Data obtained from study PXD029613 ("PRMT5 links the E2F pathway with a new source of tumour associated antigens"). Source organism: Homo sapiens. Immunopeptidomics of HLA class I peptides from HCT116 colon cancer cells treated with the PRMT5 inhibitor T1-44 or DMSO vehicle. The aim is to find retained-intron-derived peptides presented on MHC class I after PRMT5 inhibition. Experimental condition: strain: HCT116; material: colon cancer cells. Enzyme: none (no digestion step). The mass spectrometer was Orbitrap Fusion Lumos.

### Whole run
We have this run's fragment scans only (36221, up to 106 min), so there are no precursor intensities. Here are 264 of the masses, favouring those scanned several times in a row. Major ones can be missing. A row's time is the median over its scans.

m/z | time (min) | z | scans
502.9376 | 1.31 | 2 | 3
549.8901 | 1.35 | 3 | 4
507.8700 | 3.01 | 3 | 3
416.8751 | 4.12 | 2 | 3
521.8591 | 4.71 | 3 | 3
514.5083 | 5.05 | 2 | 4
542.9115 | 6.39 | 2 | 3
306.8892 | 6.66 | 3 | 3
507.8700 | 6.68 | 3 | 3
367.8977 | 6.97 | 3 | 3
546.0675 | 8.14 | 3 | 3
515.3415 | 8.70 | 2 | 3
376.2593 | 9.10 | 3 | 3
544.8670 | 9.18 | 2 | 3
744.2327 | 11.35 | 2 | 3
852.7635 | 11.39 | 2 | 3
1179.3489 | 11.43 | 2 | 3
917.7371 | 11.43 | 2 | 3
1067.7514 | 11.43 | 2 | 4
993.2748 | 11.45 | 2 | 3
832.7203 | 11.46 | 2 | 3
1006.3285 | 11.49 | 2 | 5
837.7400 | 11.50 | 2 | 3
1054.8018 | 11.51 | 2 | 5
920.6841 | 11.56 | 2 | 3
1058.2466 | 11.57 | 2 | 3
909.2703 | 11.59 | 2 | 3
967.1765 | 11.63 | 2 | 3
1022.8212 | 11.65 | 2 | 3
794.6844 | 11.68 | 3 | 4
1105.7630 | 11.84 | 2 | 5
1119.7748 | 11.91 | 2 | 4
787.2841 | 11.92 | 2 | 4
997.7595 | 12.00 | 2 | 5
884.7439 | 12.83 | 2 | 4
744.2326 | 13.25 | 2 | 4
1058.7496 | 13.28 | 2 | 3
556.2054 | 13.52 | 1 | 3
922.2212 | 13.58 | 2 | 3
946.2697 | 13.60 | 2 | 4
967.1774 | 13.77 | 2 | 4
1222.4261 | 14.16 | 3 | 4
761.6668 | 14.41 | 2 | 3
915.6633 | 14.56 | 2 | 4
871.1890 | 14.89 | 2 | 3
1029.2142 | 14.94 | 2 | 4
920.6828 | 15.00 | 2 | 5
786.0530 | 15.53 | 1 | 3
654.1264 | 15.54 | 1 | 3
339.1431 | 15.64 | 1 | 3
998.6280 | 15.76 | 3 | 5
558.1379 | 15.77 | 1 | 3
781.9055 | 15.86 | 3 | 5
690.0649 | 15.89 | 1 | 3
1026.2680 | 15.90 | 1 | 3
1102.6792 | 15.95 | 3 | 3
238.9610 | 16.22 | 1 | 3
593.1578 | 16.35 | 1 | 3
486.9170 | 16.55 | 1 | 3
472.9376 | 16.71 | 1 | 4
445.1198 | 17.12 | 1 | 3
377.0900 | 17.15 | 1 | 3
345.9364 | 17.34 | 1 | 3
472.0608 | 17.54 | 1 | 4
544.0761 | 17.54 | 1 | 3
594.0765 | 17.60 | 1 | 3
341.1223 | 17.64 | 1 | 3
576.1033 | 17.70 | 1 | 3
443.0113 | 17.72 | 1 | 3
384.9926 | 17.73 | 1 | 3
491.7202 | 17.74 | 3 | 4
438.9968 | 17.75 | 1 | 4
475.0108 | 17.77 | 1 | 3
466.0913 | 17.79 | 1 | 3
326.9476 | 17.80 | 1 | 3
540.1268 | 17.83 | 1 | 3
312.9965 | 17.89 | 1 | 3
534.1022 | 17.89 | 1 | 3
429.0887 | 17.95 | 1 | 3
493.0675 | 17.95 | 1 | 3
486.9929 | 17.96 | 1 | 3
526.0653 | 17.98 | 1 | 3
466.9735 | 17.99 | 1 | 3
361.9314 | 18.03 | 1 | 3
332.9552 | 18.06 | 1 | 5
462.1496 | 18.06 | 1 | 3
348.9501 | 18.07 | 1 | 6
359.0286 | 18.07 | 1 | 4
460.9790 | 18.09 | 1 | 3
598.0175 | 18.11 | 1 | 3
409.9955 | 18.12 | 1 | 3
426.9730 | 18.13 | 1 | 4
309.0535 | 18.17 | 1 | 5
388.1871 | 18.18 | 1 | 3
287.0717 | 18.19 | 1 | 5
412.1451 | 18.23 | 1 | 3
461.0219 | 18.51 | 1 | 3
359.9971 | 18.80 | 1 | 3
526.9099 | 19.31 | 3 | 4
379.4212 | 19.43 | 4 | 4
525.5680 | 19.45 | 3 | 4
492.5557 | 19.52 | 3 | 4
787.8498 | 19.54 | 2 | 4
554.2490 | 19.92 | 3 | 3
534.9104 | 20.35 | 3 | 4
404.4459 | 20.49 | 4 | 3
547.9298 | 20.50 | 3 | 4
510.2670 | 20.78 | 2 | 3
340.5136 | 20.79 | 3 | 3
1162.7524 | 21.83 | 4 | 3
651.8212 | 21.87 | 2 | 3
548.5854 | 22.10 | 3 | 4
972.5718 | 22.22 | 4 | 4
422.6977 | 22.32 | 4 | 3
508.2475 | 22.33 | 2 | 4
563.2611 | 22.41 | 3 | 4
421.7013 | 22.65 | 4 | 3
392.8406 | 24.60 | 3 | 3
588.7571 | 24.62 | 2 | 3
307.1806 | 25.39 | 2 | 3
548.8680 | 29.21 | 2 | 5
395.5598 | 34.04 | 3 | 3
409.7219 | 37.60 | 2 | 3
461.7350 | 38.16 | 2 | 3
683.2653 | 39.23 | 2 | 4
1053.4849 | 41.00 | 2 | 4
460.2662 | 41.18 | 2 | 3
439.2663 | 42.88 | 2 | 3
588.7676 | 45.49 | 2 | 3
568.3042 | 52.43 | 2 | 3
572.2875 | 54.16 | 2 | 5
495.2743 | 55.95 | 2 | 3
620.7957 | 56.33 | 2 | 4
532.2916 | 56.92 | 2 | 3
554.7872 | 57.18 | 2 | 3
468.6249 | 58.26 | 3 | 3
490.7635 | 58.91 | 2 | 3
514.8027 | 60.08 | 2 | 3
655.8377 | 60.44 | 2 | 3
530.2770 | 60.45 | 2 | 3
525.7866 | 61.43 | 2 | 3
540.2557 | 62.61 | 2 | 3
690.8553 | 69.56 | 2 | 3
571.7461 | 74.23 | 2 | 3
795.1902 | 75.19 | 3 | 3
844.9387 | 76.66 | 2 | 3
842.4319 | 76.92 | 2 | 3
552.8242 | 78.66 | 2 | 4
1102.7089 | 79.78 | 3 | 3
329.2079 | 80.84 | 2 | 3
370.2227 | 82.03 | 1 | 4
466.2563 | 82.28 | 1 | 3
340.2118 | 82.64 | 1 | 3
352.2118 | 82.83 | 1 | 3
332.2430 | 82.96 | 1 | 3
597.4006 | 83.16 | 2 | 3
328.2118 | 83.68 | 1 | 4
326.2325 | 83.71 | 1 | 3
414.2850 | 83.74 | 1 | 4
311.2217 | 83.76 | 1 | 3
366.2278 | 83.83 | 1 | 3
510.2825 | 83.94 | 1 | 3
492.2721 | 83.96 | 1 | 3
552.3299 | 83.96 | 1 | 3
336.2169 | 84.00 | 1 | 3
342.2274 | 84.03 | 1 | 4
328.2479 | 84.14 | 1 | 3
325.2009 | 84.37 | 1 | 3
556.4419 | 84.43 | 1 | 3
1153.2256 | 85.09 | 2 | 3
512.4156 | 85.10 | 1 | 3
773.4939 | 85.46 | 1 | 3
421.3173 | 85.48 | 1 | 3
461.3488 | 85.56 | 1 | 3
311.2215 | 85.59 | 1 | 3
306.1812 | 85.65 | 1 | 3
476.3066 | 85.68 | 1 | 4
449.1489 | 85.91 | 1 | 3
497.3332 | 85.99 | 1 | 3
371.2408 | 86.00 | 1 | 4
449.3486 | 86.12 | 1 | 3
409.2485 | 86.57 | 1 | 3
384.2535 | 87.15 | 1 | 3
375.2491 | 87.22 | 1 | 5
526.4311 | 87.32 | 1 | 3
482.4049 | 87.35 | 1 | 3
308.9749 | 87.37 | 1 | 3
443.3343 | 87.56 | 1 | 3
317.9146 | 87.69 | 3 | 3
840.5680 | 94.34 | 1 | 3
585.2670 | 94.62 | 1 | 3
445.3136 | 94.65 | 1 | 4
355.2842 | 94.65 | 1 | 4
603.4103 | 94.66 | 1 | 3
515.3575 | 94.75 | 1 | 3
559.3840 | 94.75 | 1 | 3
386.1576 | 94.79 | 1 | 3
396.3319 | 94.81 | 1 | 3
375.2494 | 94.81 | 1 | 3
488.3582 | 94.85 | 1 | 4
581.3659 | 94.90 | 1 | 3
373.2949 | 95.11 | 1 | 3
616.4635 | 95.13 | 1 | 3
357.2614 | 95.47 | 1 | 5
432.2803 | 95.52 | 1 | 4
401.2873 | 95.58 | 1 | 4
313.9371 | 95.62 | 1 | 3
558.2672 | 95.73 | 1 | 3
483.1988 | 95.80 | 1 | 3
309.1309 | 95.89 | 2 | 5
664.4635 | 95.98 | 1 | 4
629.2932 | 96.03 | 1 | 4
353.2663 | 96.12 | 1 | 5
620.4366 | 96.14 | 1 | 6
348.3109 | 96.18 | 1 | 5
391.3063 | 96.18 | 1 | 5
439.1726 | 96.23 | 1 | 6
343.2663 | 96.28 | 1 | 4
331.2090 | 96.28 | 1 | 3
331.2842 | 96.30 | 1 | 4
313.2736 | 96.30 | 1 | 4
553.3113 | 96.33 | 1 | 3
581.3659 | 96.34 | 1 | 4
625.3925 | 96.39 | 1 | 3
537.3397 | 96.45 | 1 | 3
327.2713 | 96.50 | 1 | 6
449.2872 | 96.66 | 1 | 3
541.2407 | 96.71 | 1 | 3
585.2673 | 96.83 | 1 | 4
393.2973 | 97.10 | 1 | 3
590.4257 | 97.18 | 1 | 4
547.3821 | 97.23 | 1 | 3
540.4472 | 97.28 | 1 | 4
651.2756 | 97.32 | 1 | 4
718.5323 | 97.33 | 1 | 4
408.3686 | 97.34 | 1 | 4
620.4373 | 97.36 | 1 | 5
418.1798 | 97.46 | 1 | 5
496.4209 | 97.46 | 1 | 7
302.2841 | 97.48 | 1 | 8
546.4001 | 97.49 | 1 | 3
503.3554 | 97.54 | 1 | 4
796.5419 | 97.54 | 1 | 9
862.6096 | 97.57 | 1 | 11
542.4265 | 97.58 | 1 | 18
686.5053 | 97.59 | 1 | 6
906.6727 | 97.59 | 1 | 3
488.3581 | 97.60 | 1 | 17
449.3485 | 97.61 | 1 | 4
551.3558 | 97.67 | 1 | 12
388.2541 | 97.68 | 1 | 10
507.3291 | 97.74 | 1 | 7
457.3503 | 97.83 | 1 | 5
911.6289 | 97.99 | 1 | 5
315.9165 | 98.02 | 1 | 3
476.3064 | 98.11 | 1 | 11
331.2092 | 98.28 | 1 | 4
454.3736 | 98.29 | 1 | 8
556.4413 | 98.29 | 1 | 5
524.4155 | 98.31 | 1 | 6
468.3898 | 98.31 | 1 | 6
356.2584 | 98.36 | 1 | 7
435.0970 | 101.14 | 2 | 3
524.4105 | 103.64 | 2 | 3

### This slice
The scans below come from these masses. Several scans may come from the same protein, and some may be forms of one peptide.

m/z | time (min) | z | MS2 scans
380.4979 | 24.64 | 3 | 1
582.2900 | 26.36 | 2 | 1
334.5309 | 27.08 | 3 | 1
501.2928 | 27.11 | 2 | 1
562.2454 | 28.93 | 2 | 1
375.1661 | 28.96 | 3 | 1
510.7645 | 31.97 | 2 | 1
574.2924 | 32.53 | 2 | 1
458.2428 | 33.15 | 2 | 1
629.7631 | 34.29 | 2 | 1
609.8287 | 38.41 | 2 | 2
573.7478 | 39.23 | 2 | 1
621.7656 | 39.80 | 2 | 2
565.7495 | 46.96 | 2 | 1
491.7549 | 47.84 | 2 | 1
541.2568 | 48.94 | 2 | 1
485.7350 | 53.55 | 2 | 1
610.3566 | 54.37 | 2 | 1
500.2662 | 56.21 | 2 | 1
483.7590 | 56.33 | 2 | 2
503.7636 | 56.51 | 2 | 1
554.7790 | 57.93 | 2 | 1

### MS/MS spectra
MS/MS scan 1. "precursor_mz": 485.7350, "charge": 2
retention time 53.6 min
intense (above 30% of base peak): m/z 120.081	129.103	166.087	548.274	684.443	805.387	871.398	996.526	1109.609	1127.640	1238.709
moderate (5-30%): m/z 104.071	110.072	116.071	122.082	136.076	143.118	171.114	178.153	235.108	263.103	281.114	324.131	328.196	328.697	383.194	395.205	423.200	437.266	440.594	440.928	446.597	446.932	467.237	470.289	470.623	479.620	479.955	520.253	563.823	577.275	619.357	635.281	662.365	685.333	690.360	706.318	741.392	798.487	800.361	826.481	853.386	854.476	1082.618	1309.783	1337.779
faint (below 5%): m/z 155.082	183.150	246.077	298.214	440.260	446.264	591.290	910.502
Assignment: VADHPGIDF, confident
Peak annotations: 110.07 is H immonium | 120.08 is F immonium | 143.12 is a2 | 166.09 is y1 | 171.11 is b2 | 263.10 is y2-H2O | 281.11 is y2 | 324.13 is internal ADH | 383.19 is internal PGID | 395.21 is a4 | 423.20 is b4 | 520.25 is b5 | 548.27 is y5 | 577.28 is b6 | 662.37 is a7 | 685.33 is y6 | 690.36 is b7 | 800.36 is y7 | 805.39 is b8 | 853.39 is y8-H2O | 871.40 is y8

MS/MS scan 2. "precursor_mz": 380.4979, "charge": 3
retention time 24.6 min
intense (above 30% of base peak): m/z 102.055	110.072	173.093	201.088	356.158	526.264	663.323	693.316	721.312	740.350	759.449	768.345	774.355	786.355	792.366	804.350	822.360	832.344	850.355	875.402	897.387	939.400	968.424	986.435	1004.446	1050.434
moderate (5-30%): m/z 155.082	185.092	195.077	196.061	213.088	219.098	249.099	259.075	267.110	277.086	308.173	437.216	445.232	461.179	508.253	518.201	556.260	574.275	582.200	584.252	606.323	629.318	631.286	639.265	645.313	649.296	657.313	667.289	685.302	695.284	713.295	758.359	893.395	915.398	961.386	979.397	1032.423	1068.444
Assignment: AEM[+15.9949]EHGLHEA, confident
Peak annotations: 102.06 is E immonium | 110.07 is H immonium | 173.09 is a2 | 201.09 is b2 | 219.10 is y2 | 308.17 is internal HGL | 356.16 is y3 | 437.22 is internal EHGL | 445.23 is internal HGLH | 508.25 is y5-H2O | 526.26 is y5 | 645.31 is y6-H2O | 663.32 is y6 | 774.36 is y7-H2O | 792.37 is y7 | 875.40 is y8-CH4SO | 939.40 is y8 | 986.44 is b9-CH4SO | 1004.45 is y9-CH4SO | 1032.42 is b9-H2O | 1050.43 is b9 | 1068.44 is y9

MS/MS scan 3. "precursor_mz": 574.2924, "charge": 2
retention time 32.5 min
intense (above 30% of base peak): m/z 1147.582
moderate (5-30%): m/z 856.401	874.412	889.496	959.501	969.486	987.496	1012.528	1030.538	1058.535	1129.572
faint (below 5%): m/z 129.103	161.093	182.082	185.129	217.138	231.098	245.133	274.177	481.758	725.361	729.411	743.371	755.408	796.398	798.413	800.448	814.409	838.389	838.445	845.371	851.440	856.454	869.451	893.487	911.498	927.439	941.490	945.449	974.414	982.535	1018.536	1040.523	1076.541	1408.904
Assignment: EEAREKMLAA, confident
Peak annotations: 161.09 is y2 | 231.10 is a2 | 274.18 is y3 | 725.36 is b6-H2O | 743.37 is b6 | 800.45 is y7-H2O | 856.40 is b7-H2O | 874.41 is b7 | 889.50 is y8 | 959.50 is a8 | 969.49 is b8-H2O | 987.50 is b8 | 1018.54 is y9 | 1030.54 is a9 | 1040.52 is b9-H2O | 1058.54 is b9 | 1147.58 is precursor

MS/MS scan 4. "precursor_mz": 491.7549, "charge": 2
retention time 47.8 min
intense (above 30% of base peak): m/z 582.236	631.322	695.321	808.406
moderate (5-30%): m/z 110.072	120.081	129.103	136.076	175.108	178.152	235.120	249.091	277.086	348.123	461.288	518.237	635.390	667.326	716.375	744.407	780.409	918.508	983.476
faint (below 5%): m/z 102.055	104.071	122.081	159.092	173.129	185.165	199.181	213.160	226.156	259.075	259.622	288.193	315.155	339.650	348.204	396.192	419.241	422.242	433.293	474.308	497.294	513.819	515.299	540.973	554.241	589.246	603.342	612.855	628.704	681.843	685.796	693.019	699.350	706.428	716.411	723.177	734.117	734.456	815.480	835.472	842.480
Assignment: M[+15.9949]EAPHIIVG, confident
Peak annotations: 102.06 is E immonium | 110.07 is H immonium | 175.11 is y2 | 185.17 is internal IV-CO | 213.16 is internal IV | 235.12 is internal PH | 249.09 is a2 | 259.08 is b2-H2O | 277.09 is b2 | 288.19 is y3 | 348.12 is b3 | 348.20 is internal PHI | 419.24 is internal APHI | 461.29 is internal PHII | 518.24 is b5-CH4SO | 554.24 is a5 | 582.24 is b5 | 631.32 is b6-CH4SO | 635.39 is y6 | 667.33 is a6 | 695.32 is b6 | 706.43 is y7 | 744.41 is b7-CH4SO | 780.41 is a7 | 808.41 is b7 | 835.47 is y8

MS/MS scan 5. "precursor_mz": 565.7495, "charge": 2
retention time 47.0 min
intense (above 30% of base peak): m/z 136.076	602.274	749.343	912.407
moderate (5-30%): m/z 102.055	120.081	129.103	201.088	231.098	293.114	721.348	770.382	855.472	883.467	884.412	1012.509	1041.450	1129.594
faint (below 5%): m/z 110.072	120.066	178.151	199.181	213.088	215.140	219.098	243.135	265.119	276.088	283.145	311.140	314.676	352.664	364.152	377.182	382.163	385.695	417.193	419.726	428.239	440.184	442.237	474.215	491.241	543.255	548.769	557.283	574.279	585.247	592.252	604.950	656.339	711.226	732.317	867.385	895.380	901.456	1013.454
Assignment: REMGQFYEA, confident
Peak annotations: 102.06 is E immonium | 120.08 is F immonium | 136.08 is Y immonium | 201.09 is y2-H2O | 219.10 is y2 | 265.12 is internal YE-CO | 283.15 is internal FY-CO | 293.11 is internal YE | 311.14 is internal FY | 364.15 is y3-H2O | 382.16 is y3 | 417.19 is b3 | 440.18 is internal FYE | 474.22 is b4 | 574.28 is a5 | 585.25 is b5-NH3 | 602.27 is b5 | 721.35 is a6 | 732.32 is b6-NH3 | 749.34 is b6 | 884.41 is a7 | 895.38 is b7-NH3 | 912.41 is b7 | 1013.45 is a8 | 1041.45 is b8

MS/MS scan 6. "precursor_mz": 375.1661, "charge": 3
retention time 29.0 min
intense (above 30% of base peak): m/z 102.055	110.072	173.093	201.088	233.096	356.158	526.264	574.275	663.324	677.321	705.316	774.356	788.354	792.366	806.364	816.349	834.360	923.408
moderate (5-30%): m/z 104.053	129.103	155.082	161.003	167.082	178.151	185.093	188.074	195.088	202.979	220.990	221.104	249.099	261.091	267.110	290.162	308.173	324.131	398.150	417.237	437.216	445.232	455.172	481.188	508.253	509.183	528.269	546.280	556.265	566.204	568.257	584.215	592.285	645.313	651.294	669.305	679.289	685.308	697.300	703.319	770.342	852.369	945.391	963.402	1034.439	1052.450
Compared with scan 2, the neutral mass is about 16.00 Da lighter. Recurring here: that scan's b2, y3, y5, y6 and y7. Shifted by that mass: that scan's b9 to 1034.44, y8 to 923.41, y9 to 1052.45.
Assignment: AEMEHGLHEA, confident
Peak annotations: 102.06 is E immonium | 104.05 is M immonium | 110.07 is H immonium | 173.09 is a2 | 201.09 is b2 | 308.17 is internal HGL | 324.13 is internal EHG | 356.16 is y3 | 398.15 is internal MEH | 437.22 is internal EHGL | 445.23 is internal HGLH | 455.17 is internal MEHG | 508.25 is y5-H2O | 526.26 is y5 | 645.31 is y6-H2O | 663.32 is y6 | 774.36 is y7-H2O | 792.37 is y7 | 923.41 is y8 | 1034.44 is b9 | 1052.45 is y9

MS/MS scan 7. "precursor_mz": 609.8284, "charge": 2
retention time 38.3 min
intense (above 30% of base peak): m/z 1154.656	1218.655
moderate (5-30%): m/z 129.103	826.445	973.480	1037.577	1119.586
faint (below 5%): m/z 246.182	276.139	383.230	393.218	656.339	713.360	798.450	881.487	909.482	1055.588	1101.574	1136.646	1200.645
Assignment: RLGEAEGLM[+15.9949]KV, confident
Peak annotations: 246.18 is y2 | 393.22 is y3 | 656.34 is b6 | 713.36 is b7 | 798.45 is a8 | 826.45 is b8 | 909.48 is b9-CH4SO | 973.48 is b9 | 1037.58 is b10-CH4SO | 1101.57 is b10 | 1218.66 is precursor

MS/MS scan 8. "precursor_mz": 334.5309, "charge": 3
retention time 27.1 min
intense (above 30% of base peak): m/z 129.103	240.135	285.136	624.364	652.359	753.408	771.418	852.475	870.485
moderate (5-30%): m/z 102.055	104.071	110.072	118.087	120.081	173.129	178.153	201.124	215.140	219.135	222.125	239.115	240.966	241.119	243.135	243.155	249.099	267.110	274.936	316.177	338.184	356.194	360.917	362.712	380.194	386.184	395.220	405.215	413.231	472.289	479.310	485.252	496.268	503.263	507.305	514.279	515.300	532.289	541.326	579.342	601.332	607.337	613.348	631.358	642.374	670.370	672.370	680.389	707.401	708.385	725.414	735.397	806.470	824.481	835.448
Assignment: LEKKFHTV, confident
Peak annotations: 102.06 is E immonium | 110.07 is H immonium | 118.09 is y1 | 120.08 is F immonium | 201.12 is y2-H2O | 215.14 is a2 | 219.14 is y2 | 243.14 is b2 | 338.18 is y3-H2O | 356.19 is y3 | 386.18 is internal FHT | 413.23 is internal KFH | 485.25 is y4-H2O | 503.26 is y4 | 514.28 is internal KFHT | 541.33 is internal KKFH | 613.35 is y5-H2O | 631.36 is y5 | 870.49 is y7-H2O

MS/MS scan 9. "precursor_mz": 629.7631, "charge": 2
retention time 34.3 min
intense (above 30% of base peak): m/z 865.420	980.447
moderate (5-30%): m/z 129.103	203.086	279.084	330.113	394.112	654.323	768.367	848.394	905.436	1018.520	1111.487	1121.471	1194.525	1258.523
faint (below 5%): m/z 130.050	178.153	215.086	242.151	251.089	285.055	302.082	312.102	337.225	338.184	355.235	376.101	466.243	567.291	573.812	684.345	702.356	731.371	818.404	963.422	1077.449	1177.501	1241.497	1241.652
Assignment: M[+15.9949]MDPNSTQRY, fairly confident
Peak annotations: 215.09 is b2-CH4SO | 251.09 is a2 | 279.08 is b2 | 330.11 is b3-CH4SO | 338.18 is y2 | 376.10 is b3-H2O | 394.11 is b3 | 466.24 is y3 | 567.29 is y4 | 654.32 is y5 | 684.35 is internal PNSTQR | 768.37 is y6 | 848.39 is y7-NH3 | 865.42 is y7 | 963.42 is y8-NH3 | 980.45 is y8 | 1077.45 is b9 | 1111.49 is y9 | 1258.52 is precursor

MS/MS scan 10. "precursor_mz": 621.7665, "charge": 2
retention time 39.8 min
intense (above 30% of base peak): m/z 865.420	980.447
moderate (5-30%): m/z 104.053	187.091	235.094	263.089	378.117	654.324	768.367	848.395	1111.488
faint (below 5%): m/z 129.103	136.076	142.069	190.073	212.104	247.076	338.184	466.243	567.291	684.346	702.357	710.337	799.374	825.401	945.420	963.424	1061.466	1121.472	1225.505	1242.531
Relative to scan 9, the neutral mass is about 15.99 Da lighter. Recurring here: that scan's y2, y3, y4, y5, y6, y7, y8 and y9. Shifted by that mass: scan 9's b2 to 263.09, b3 to 378.12.
Assignment: MMDPNSTQRY, confident
Peak annotations: 104.05 is M immonium | 136.08 is Y immonium | 212.10 is internal PN | 235.09 is a2 | 247.08 is internal MD | 263.09 is b2 | 338.18 is y2 | 378.12 is b3 | 466.24 is y3 | 567.29 is y4 | 654.32 is y5 | 684.35 is internal PNSTQR | 768.37 is y6 | 848.40 is y7-NH3 | 865.42 is y7 | 963.42 is y8-NH3 | 980.45 is y8 | 1111.49 is y9 | 1242.53 is precursor

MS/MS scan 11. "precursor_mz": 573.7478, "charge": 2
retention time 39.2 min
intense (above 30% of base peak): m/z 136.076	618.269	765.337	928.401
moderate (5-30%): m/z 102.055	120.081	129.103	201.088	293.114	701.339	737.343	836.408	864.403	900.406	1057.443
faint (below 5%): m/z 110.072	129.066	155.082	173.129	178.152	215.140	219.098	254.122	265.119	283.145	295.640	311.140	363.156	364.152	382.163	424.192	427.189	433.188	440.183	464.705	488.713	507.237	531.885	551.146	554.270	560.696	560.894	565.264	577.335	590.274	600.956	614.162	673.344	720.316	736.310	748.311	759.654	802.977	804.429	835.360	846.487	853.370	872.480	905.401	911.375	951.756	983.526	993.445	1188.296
Compared with scan 5, this peptide measures about 16.00 Da heavier. Shared peaks include scan 5's y2 and y3. Shifted by that mass: scan 5's b3 to 433.19, b5 to 618.27, b6 to 765.34, b7 to 928.40, b8 to 1057.44.
Assignment: REM[+15.9949]GQFYEA, confident
Peak annotations: 102.06 is E immonium | 120.08 is F immonium | 136.08 is Y immonium | 201.09 is y2-H2O | 219.10 is y2 | 265.12 is internal YE-CO | 283.15 is internal FY-CO | 293.11 is internal YE | 311.14 is internal FY | 364.15 is y3-H2O | 382.16 is y3 | 433.19 is b3 | 440.18 is internal FYE | 464.71 is b7^2 | 554.27 is b5-CH4SO | 590.27 is a5 | 618.27 is b5 | 701.34 is b6-CH4SO | 737.34 is a6 | 748.31 is b6-NH3 | 765.34 is b6 | 864.40 is b7-CH4SO | 900.41 is a7 | 911.38 is b7-NH3 | 928.40 is b7 | 993.45 is b8-CH4SO | 1057.44 is b8

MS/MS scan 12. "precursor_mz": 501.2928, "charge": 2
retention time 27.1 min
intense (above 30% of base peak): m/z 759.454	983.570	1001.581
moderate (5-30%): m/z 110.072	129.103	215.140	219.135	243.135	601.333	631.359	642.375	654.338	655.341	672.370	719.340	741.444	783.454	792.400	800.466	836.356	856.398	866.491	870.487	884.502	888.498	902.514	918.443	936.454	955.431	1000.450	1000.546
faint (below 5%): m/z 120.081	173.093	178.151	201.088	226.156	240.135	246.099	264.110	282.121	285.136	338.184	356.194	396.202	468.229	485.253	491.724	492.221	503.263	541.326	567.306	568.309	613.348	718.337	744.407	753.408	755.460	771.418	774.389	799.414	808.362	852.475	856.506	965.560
The same neutral mass as scan 8, in a different charge state and at about the same time. The peaks in common include scan 8's b2, y2, y3, y4 and y5.
Assignment: LEKKFHTV, confident
Peak annotations: 110.07 is H immonium | 120.08 is F immonium | 215.14 is a2 | 219.14 is y2 | 243.14 is b2 | 338.18 is y3-H2O | 356.19 is y3 | 485.25 is y4-H2O | 503.26 is y4 | 541.33 is internal KKFH | 613.35 is y5-H2O | 631.36 is y5 | 741.44 is y6-H2O | 755.46 is a6 | 759.45 is y6 | 783.45 is b6 | 856.51 is a7 | 866.49 is b7-H2O | 870.49 is y7-H2O | 884.50 is b7 | 888.50 is y7 | 1001.58 is precursor

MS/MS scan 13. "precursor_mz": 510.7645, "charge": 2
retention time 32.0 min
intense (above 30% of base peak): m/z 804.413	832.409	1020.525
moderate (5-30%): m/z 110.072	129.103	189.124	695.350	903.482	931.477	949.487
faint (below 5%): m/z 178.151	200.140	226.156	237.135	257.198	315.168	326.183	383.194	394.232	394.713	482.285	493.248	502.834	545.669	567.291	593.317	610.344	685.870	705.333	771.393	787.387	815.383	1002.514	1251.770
Assignment: [-17.0265]-QEAVRQHVA, confident
Peak annotations: 110.07 is H immonium | 189.12 is y2 | 326.18 is y3 | 567.29 is b5 | 593.32 is y5-NH3 | 610.34 is y5 | 695.35 is b6 | 804.41 is a7 | 815.38 is b7-NH3 | 832.41 is b7 | 903.48 is a8 | 931.48 is b8 | 1020.53 is precursor

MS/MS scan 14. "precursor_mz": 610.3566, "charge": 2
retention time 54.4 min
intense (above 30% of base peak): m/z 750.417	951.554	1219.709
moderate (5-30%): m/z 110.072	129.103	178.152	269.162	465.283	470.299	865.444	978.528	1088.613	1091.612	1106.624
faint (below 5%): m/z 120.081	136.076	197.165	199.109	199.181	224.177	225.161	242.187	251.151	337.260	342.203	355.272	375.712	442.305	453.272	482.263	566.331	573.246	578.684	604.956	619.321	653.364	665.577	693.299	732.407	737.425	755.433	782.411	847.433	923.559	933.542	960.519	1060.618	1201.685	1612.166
Assignment: KLLDPSTPVHI, confident
Peak annotations: 110.07 is H immonium | 199.11 is internal TP | 224.18 is b2-H2O | 225.16 is b2-NH3 | 242.19 is b2 | 251.15 is y2-H2O | 269.16 is y2 | 337.26 is b3-H2O | 342.20 is internal LLD | 355.27 is b3 | 375.71 is y7^2 | 442.31 is a4 | 453.27 is b4-NH3 | 465.28 is y4 | 470.30 is b4 | 482.26 is internal PSTPV | 566.33 is y5 | 619.32 is internal PSTPVH | 653.36 is y6 | 732.41 is y7-H2O | 737.43 is b7-H2O | 750.42 is y7 | 755.43 is b7 | 847.43 is y8-H2O | 865.44 is y8 | 923.56 is a9 | 933.54 is b9-H2O | 951.55 is b9 | 960.52 is y9-H2O | 978.53 is y9 | 1060.62 is a10 | 1088.61 is b10 | 1091.61 is y10 | 1219.71 is precursor

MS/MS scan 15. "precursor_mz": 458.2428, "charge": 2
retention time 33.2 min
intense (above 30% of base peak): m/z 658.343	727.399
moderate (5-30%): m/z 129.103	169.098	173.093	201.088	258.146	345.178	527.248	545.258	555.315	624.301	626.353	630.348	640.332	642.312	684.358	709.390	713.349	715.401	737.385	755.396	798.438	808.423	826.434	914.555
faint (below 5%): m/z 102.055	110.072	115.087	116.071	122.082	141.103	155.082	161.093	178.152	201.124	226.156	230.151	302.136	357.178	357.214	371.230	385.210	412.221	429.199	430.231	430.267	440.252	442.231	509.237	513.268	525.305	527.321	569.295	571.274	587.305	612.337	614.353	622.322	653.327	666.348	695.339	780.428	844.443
Assignment: AETKDIPAA, confident
Peak annotations: 102.06 is E immonium | 141.10 is internal PA-CO | 161.09 is y2 | 169.10 is internal PA | 173.09 is a2 | 201.09 is b2 | 230.15 is internal TK | 258.15 is y3 | 302.14 is b3 | 345.18 is internal TKD | 357.21 is internal KDI | 371.23 is y4 | 412.22 is b4-H2O | 430.23 is b4 | 527.25 is b5-H2O | 545.26 is b5 | 614.35 is y6 | 630.35 is a6 | 640.33 is b6-H2O | 658.34 is b6 | 715.40 is y7 | 727.40 is a7 | 737.39 is b7-H2O | 755.40 is b7 | 798.44 is a8 | 808.42 is b8-H2O | 826.43 is b8 | 844.44 is y8

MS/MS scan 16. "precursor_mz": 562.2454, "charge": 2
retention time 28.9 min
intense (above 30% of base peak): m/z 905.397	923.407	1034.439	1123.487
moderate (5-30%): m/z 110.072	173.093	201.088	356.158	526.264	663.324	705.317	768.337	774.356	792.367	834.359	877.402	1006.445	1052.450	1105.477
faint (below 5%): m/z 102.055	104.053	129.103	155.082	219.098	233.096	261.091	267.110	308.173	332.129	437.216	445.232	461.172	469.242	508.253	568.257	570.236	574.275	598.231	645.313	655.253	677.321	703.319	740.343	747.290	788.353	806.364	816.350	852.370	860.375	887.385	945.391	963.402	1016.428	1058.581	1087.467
Same neutral mass as scan 6, at another charge and at about the same time. The peaks in common include scan 6's b2, b9, y3, y5, y6, y7, y8 and y9.
Assignment: AEMEHGLHEA, confident
Peak annotations: 102.06 is E immonium | 104.05 is M immonium | 110.07 is H immonium | 173.09 is a2 | 201.09 is b2 | 219.10 is y2 | 233.10 is internal EM-CO | 261.09 is internal EM | 267.11 is internal EH | 308.17 is internal HGL | 332.13 is b3 | 356.16 is y3 | 437.22 is internal EHGL | 445.23 is internal HGLH | 461.17 is b4 | 469.24 is y4 | 508.25 is y5-H2O | 526.26 is y5 | 570.24 is a5 | 598.23 is b5 | 645.31 is y6-H2O | 655.25 is b6 | 663.32 is y6 | 740.34 is a7 | 768.34 is b7 | 774.36 is y7-H2O | 792.37 is y7 | 877.40 is a8 | 887.39 is b8-H2O | 905.40 is b8 | 923.41 is y8 | 1006.45 is a9 | 1016.43 is b9-H2O | 1034.44 is b9 | 1052.45 is y9 | 1123.49 is precursor

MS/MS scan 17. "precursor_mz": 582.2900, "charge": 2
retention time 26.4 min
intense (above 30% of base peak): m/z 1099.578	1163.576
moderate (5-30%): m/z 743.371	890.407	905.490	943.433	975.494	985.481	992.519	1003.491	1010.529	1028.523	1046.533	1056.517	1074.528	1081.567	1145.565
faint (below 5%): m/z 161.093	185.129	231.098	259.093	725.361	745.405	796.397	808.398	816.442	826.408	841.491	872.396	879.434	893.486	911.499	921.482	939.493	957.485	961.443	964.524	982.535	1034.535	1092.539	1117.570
Compared with scan 3, this peptide measures about 16.00 Da heavier. Shared peaks include scan 3's b6 and y2. Moved by the same mass: that scan's b7 to 890.41, b8 to 1003.49, b9 to 1074.53, y8 to 905.49, y9 to 1034.54.
Assignment: EEAREKM[+15.9949]LAA, confident
Peak annotations: 161.09 is y2 | 231.10 is a2 | 259.09 is b2 | 725.36 is b6-H2O | 743.37 is b6 | 816.44 is y7-H2O | 826.41 is b7-CH4SO | 841.49 is y8-CH4SO | 872.40 is b7-H2O | 890.41 is b7 | 905.49 is y8 | 939.49 is b8-CH4SO | 975.49 is a8 | 985.48 is b8-H2O | 1003.49 is b8 | 1010.53 is b9-CH4SO | 1034.54 is y9 | 1046.53 is a9 | 1056.52 is b9-H2O | 1074.53 is b9 | 1163.58 is precursor

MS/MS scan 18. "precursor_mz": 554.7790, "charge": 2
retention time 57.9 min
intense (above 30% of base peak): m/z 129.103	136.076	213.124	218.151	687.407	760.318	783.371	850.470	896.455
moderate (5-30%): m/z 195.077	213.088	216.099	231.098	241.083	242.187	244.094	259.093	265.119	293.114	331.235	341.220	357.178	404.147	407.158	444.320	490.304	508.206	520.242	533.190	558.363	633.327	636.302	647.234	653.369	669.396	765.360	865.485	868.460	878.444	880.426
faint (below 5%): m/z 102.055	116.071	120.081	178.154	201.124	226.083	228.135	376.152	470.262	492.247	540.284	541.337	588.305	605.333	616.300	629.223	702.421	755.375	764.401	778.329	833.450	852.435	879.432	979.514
Assignment: EEYENLLKA, confident
Peak annotations: 102.06 is a1 | 136.08 is Y immonium | 201.12 is y2-NH3 | 218.15 is y2 | 228.14 is internal NL | 231.10 is a2 | 241.08 is b2-H2O | 242.19 is internal LK | 259.09 is b2 | 265.12 is internal EY-CO | 293.11 is internal EY | 331.24 is y3 | 341.22 is internal NLL | 357.18 is internal ENL | 404.15 is b3-H2O | 444.32 is y4 | 470.26 is internal ENLL | 520.24 is internal YENL | 533.19 is b4-H2O | 541.34 is y5-NH3 | 558.36 is y5 | 647.23 is b5-H2O | 669.40 is y6-H2O | 687.41 is y6 | 760.32 is b6-H2O | 778.33 is b6 | 833.45 is y7-NH3 | 850.47 is y7 | 979.51 is y8
Probably mixed in: NEYTKFIPP [z=2] - 116.07 is y1 | 213.12 is y2 | 244.09 is b2 | 407.16 is b3 | 508.21 is b4 | 636.30 is b5 | 702.42 is y6 | 783.37 is b6 | 865.49 is y7 | 896.46 is b7

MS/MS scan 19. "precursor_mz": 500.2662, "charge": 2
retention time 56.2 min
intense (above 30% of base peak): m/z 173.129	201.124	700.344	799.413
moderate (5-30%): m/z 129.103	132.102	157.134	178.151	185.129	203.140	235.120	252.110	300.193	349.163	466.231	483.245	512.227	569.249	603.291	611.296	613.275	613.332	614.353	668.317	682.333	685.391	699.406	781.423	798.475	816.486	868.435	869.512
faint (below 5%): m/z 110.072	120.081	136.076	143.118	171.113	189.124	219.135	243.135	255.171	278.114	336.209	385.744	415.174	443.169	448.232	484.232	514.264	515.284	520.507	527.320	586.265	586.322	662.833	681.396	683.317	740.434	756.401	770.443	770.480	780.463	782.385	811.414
Assignment: SLVPHNYGL, confident
Peak annotations: 110.07 is H immonium | 132.10 is y1 | 136.08 is Y immonium | 171.11 is y2-H2O | 173.13 is a2 | 189.12 is y2 | 201.12 is b2 | 235.12 is internal PH | 252.11 is internal HN | 278.11 is internal NY | 300.19 is b3 | 349.16 is internal PHN | 415.17 is internal HNY | 448.23 is internal VPHN | 466.23 is y4 | 512.23 is internal PHNY | 569.25 is internal PHNYG | 586.27 is y5-NH3 | 603.29 is y5 | 683.32 is y6-NH3 | 700.34 is y6 | 782.39 is y7-NH3 | 799.41 is y7 | 811.41 is b7 | 868.44 is b8
Probably mixed in: ALSKEGIVAL [z=2] - 185.13 is b2 | 203.14 is y2 | 586.32 is b6 | 699.41 is b7 | 798.48 is b8 | 816.49 is y8 | 869.51 is b9

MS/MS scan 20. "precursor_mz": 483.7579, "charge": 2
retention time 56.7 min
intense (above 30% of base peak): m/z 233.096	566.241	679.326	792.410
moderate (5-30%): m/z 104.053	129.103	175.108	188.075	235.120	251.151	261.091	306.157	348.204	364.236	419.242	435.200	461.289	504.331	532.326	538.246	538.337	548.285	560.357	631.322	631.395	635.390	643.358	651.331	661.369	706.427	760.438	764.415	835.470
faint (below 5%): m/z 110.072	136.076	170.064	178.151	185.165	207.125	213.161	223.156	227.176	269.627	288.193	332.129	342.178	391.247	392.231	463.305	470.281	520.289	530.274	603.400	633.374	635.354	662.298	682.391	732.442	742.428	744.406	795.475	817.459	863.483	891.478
Against scan 4, this peptide measures about 15.99 Da lighter. Shared peaks include that scan's y2, y3, y6, y7 and y8. Shifted by that mass: that scan's b2 to 261.09, b3 to 332.13, b5 to 566.24, b6 to 679.33, b7 to 792.41.
Assignment: MEAPHIIVG, confident
Peak annotations: 104.05 is M immonium | 110.07 is H immonium | 175.11 is y2 | 185.17 is internal IV-CO | 207.13 is internal PH-CO | 213.16 is internal IV | 223.16 is internal HI-CO | 227.18 is internal II | 233.10 is a2 | 235.12 is internal PH | 251.15 is internal HI | 261.09 is b2 | 288.19 is y3 | 306.16 is internal APH | 332.13 is b3 | 348.20 is internal PHI | 364.24 is internal HII | 419.24 is internal APHI | 435.20 is internal EAPH | 461.29 is internal PHII | 463.31 is internal HIIV | 538.25 is a5 | 538.34 is y5 | 560.36 is internal PHIIV | 566.24 is b5 | 635.39 is y6 | 651.33 is a6 | 679.33 is b6 | 706.43 is y7 | 764.42 is a7 | 792.41 is b7 | 817.46 is y8-H2O | 835.47 is y8 | 863.48 is a8 | 891.48 is b8

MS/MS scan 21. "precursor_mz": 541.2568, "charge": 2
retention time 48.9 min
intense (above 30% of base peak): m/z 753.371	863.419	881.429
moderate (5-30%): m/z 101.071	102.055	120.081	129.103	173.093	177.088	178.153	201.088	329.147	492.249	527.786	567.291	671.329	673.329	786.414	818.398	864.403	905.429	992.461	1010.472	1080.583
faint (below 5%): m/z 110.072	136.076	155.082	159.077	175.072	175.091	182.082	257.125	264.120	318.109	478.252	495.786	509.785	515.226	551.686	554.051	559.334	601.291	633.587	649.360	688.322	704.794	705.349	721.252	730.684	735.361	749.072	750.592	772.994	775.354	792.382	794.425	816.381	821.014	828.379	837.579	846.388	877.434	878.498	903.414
Assignment: AEQWRFSSA, confident
Peak annotations: 101.07 is Q immonium | 102.06 is E immonium | 120.08 is F immonium | 159.08 is y2-H2O | 173.09 is a2 | 175.07 is internal SS | 177.09 is y2 | 201.09 is b2 | 264.12 is y3 | 329.15 is b3 | 515.23 is b4 | 567.29 is y5 | 671.33 is b5 | 735.36 is y6-H2O | 753.37 is y6 | 818.40 is b6 | 863.42 is y7-H2O | 864.40 is y7-NH3 | 877.43 is a7 | 881.43 is y7 | 905.43 is b7 | 992.46 is b8 | 1010.47 is y8

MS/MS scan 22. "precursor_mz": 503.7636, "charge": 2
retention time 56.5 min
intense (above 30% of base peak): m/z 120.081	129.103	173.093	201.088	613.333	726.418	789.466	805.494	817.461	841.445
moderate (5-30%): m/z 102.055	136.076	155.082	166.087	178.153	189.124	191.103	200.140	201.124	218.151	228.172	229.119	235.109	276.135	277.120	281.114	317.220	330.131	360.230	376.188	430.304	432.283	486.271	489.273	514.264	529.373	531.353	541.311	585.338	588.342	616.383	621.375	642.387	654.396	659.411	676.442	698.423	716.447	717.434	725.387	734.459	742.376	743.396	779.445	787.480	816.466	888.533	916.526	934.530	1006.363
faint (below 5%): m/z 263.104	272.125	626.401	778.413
Assignment: VEREVIDF, confident
Peak annotations: 102.06 is E immonium | 120.08 is F immonium | 166.09 is y1 | 201.12 is a2 | 229.12 is b2 | 263.10 is y2-H2O | 281.11 is y2 | 376.19 is y3-H2O | 486.27 is a4 | 514.26 is b4 | 585.34 is a5 | 613.33 is b5 | 698.42 is a6 | 726.42 is b6 | 778.41 is y6 | 841.45 is b7
Probably mixed in: AEEFVIVKA [z=2] - 201.09 is b2 | 218.15 is y2 | 317.22 is y3 | 330.13 is b3 | 430.30 is y4 | 529.37 is y5 | 676.44 is y6 | 934.53 is y8

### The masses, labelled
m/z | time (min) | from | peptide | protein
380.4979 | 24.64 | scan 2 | AEM[+15.9949]EHGLHEA | USP54
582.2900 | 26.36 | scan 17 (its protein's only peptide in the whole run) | EEAREKM[+15.9949]LAA | SLC7A5 (rests on one peptide)
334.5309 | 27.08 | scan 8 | LEKKFHTV | HNRNPAB
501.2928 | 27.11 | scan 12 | LEKKFHTV | HNRNPAB
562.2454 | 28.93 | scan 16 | AEMEHGLHEA | USP54
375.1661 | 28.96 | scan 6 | AEMEHGLHEA | USP54
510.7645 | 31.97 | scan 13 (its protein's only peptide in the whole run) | [-17.0265]-QEAVRQHVA | BLTP2 (rests on one peptide)
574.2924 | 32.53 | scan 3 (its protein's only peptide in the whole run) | EEAREKMLAA | SLC7A5 (rests on one peptide)
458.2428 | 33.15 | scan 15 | AETKDIPAA | URGCP
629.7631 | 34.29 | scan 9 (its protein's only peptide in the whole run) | M[+15.9949]MDPNSTQRY | XPO5 (rests on one peptide)
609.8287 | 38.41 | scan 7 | RLGEAEGLM[+15.9949]KV | SLC38A10
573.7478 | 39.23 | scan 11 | REM[+15.9949]GQFYEA | URGCP
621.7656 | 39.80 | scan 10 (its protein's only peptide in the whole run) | MMDPNSTQRY | XPO5 (rests on one peptide)
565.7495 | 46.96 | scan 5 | REMGQFYEA | URGCP
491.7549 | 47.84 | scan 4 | M[+15.9949]EAPHIIVG | EIF4A1
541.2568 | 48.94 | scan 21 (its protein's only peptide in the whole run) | AEQWRFSSA | TYSND1 (rests on one peptide)
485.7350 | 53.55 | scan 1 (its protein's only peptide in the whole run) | VADHPGIDF | HMGXB4 (rests on one peptide)
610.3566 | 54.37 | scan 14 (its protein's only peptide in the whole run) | KLLDPSTPVHI | DCAF16 (rests on one peptide)
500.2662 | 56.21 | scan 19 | SLVPHNYGL | NIBAN2
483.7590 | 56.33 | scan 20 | MEAPHIIVG | EIF4A1
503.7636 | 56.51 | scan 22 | VEREVIDF | MRPL43
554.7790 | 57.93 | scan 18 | EEYENLLKA | DSP

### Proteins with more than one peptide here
- Scans 5, 11 and 15: 2 peptides of Up-regulator of cell proliferation (URGCP, Q8TCY9). These scans cover residues 618-626 and 790-798 of its 931 residues.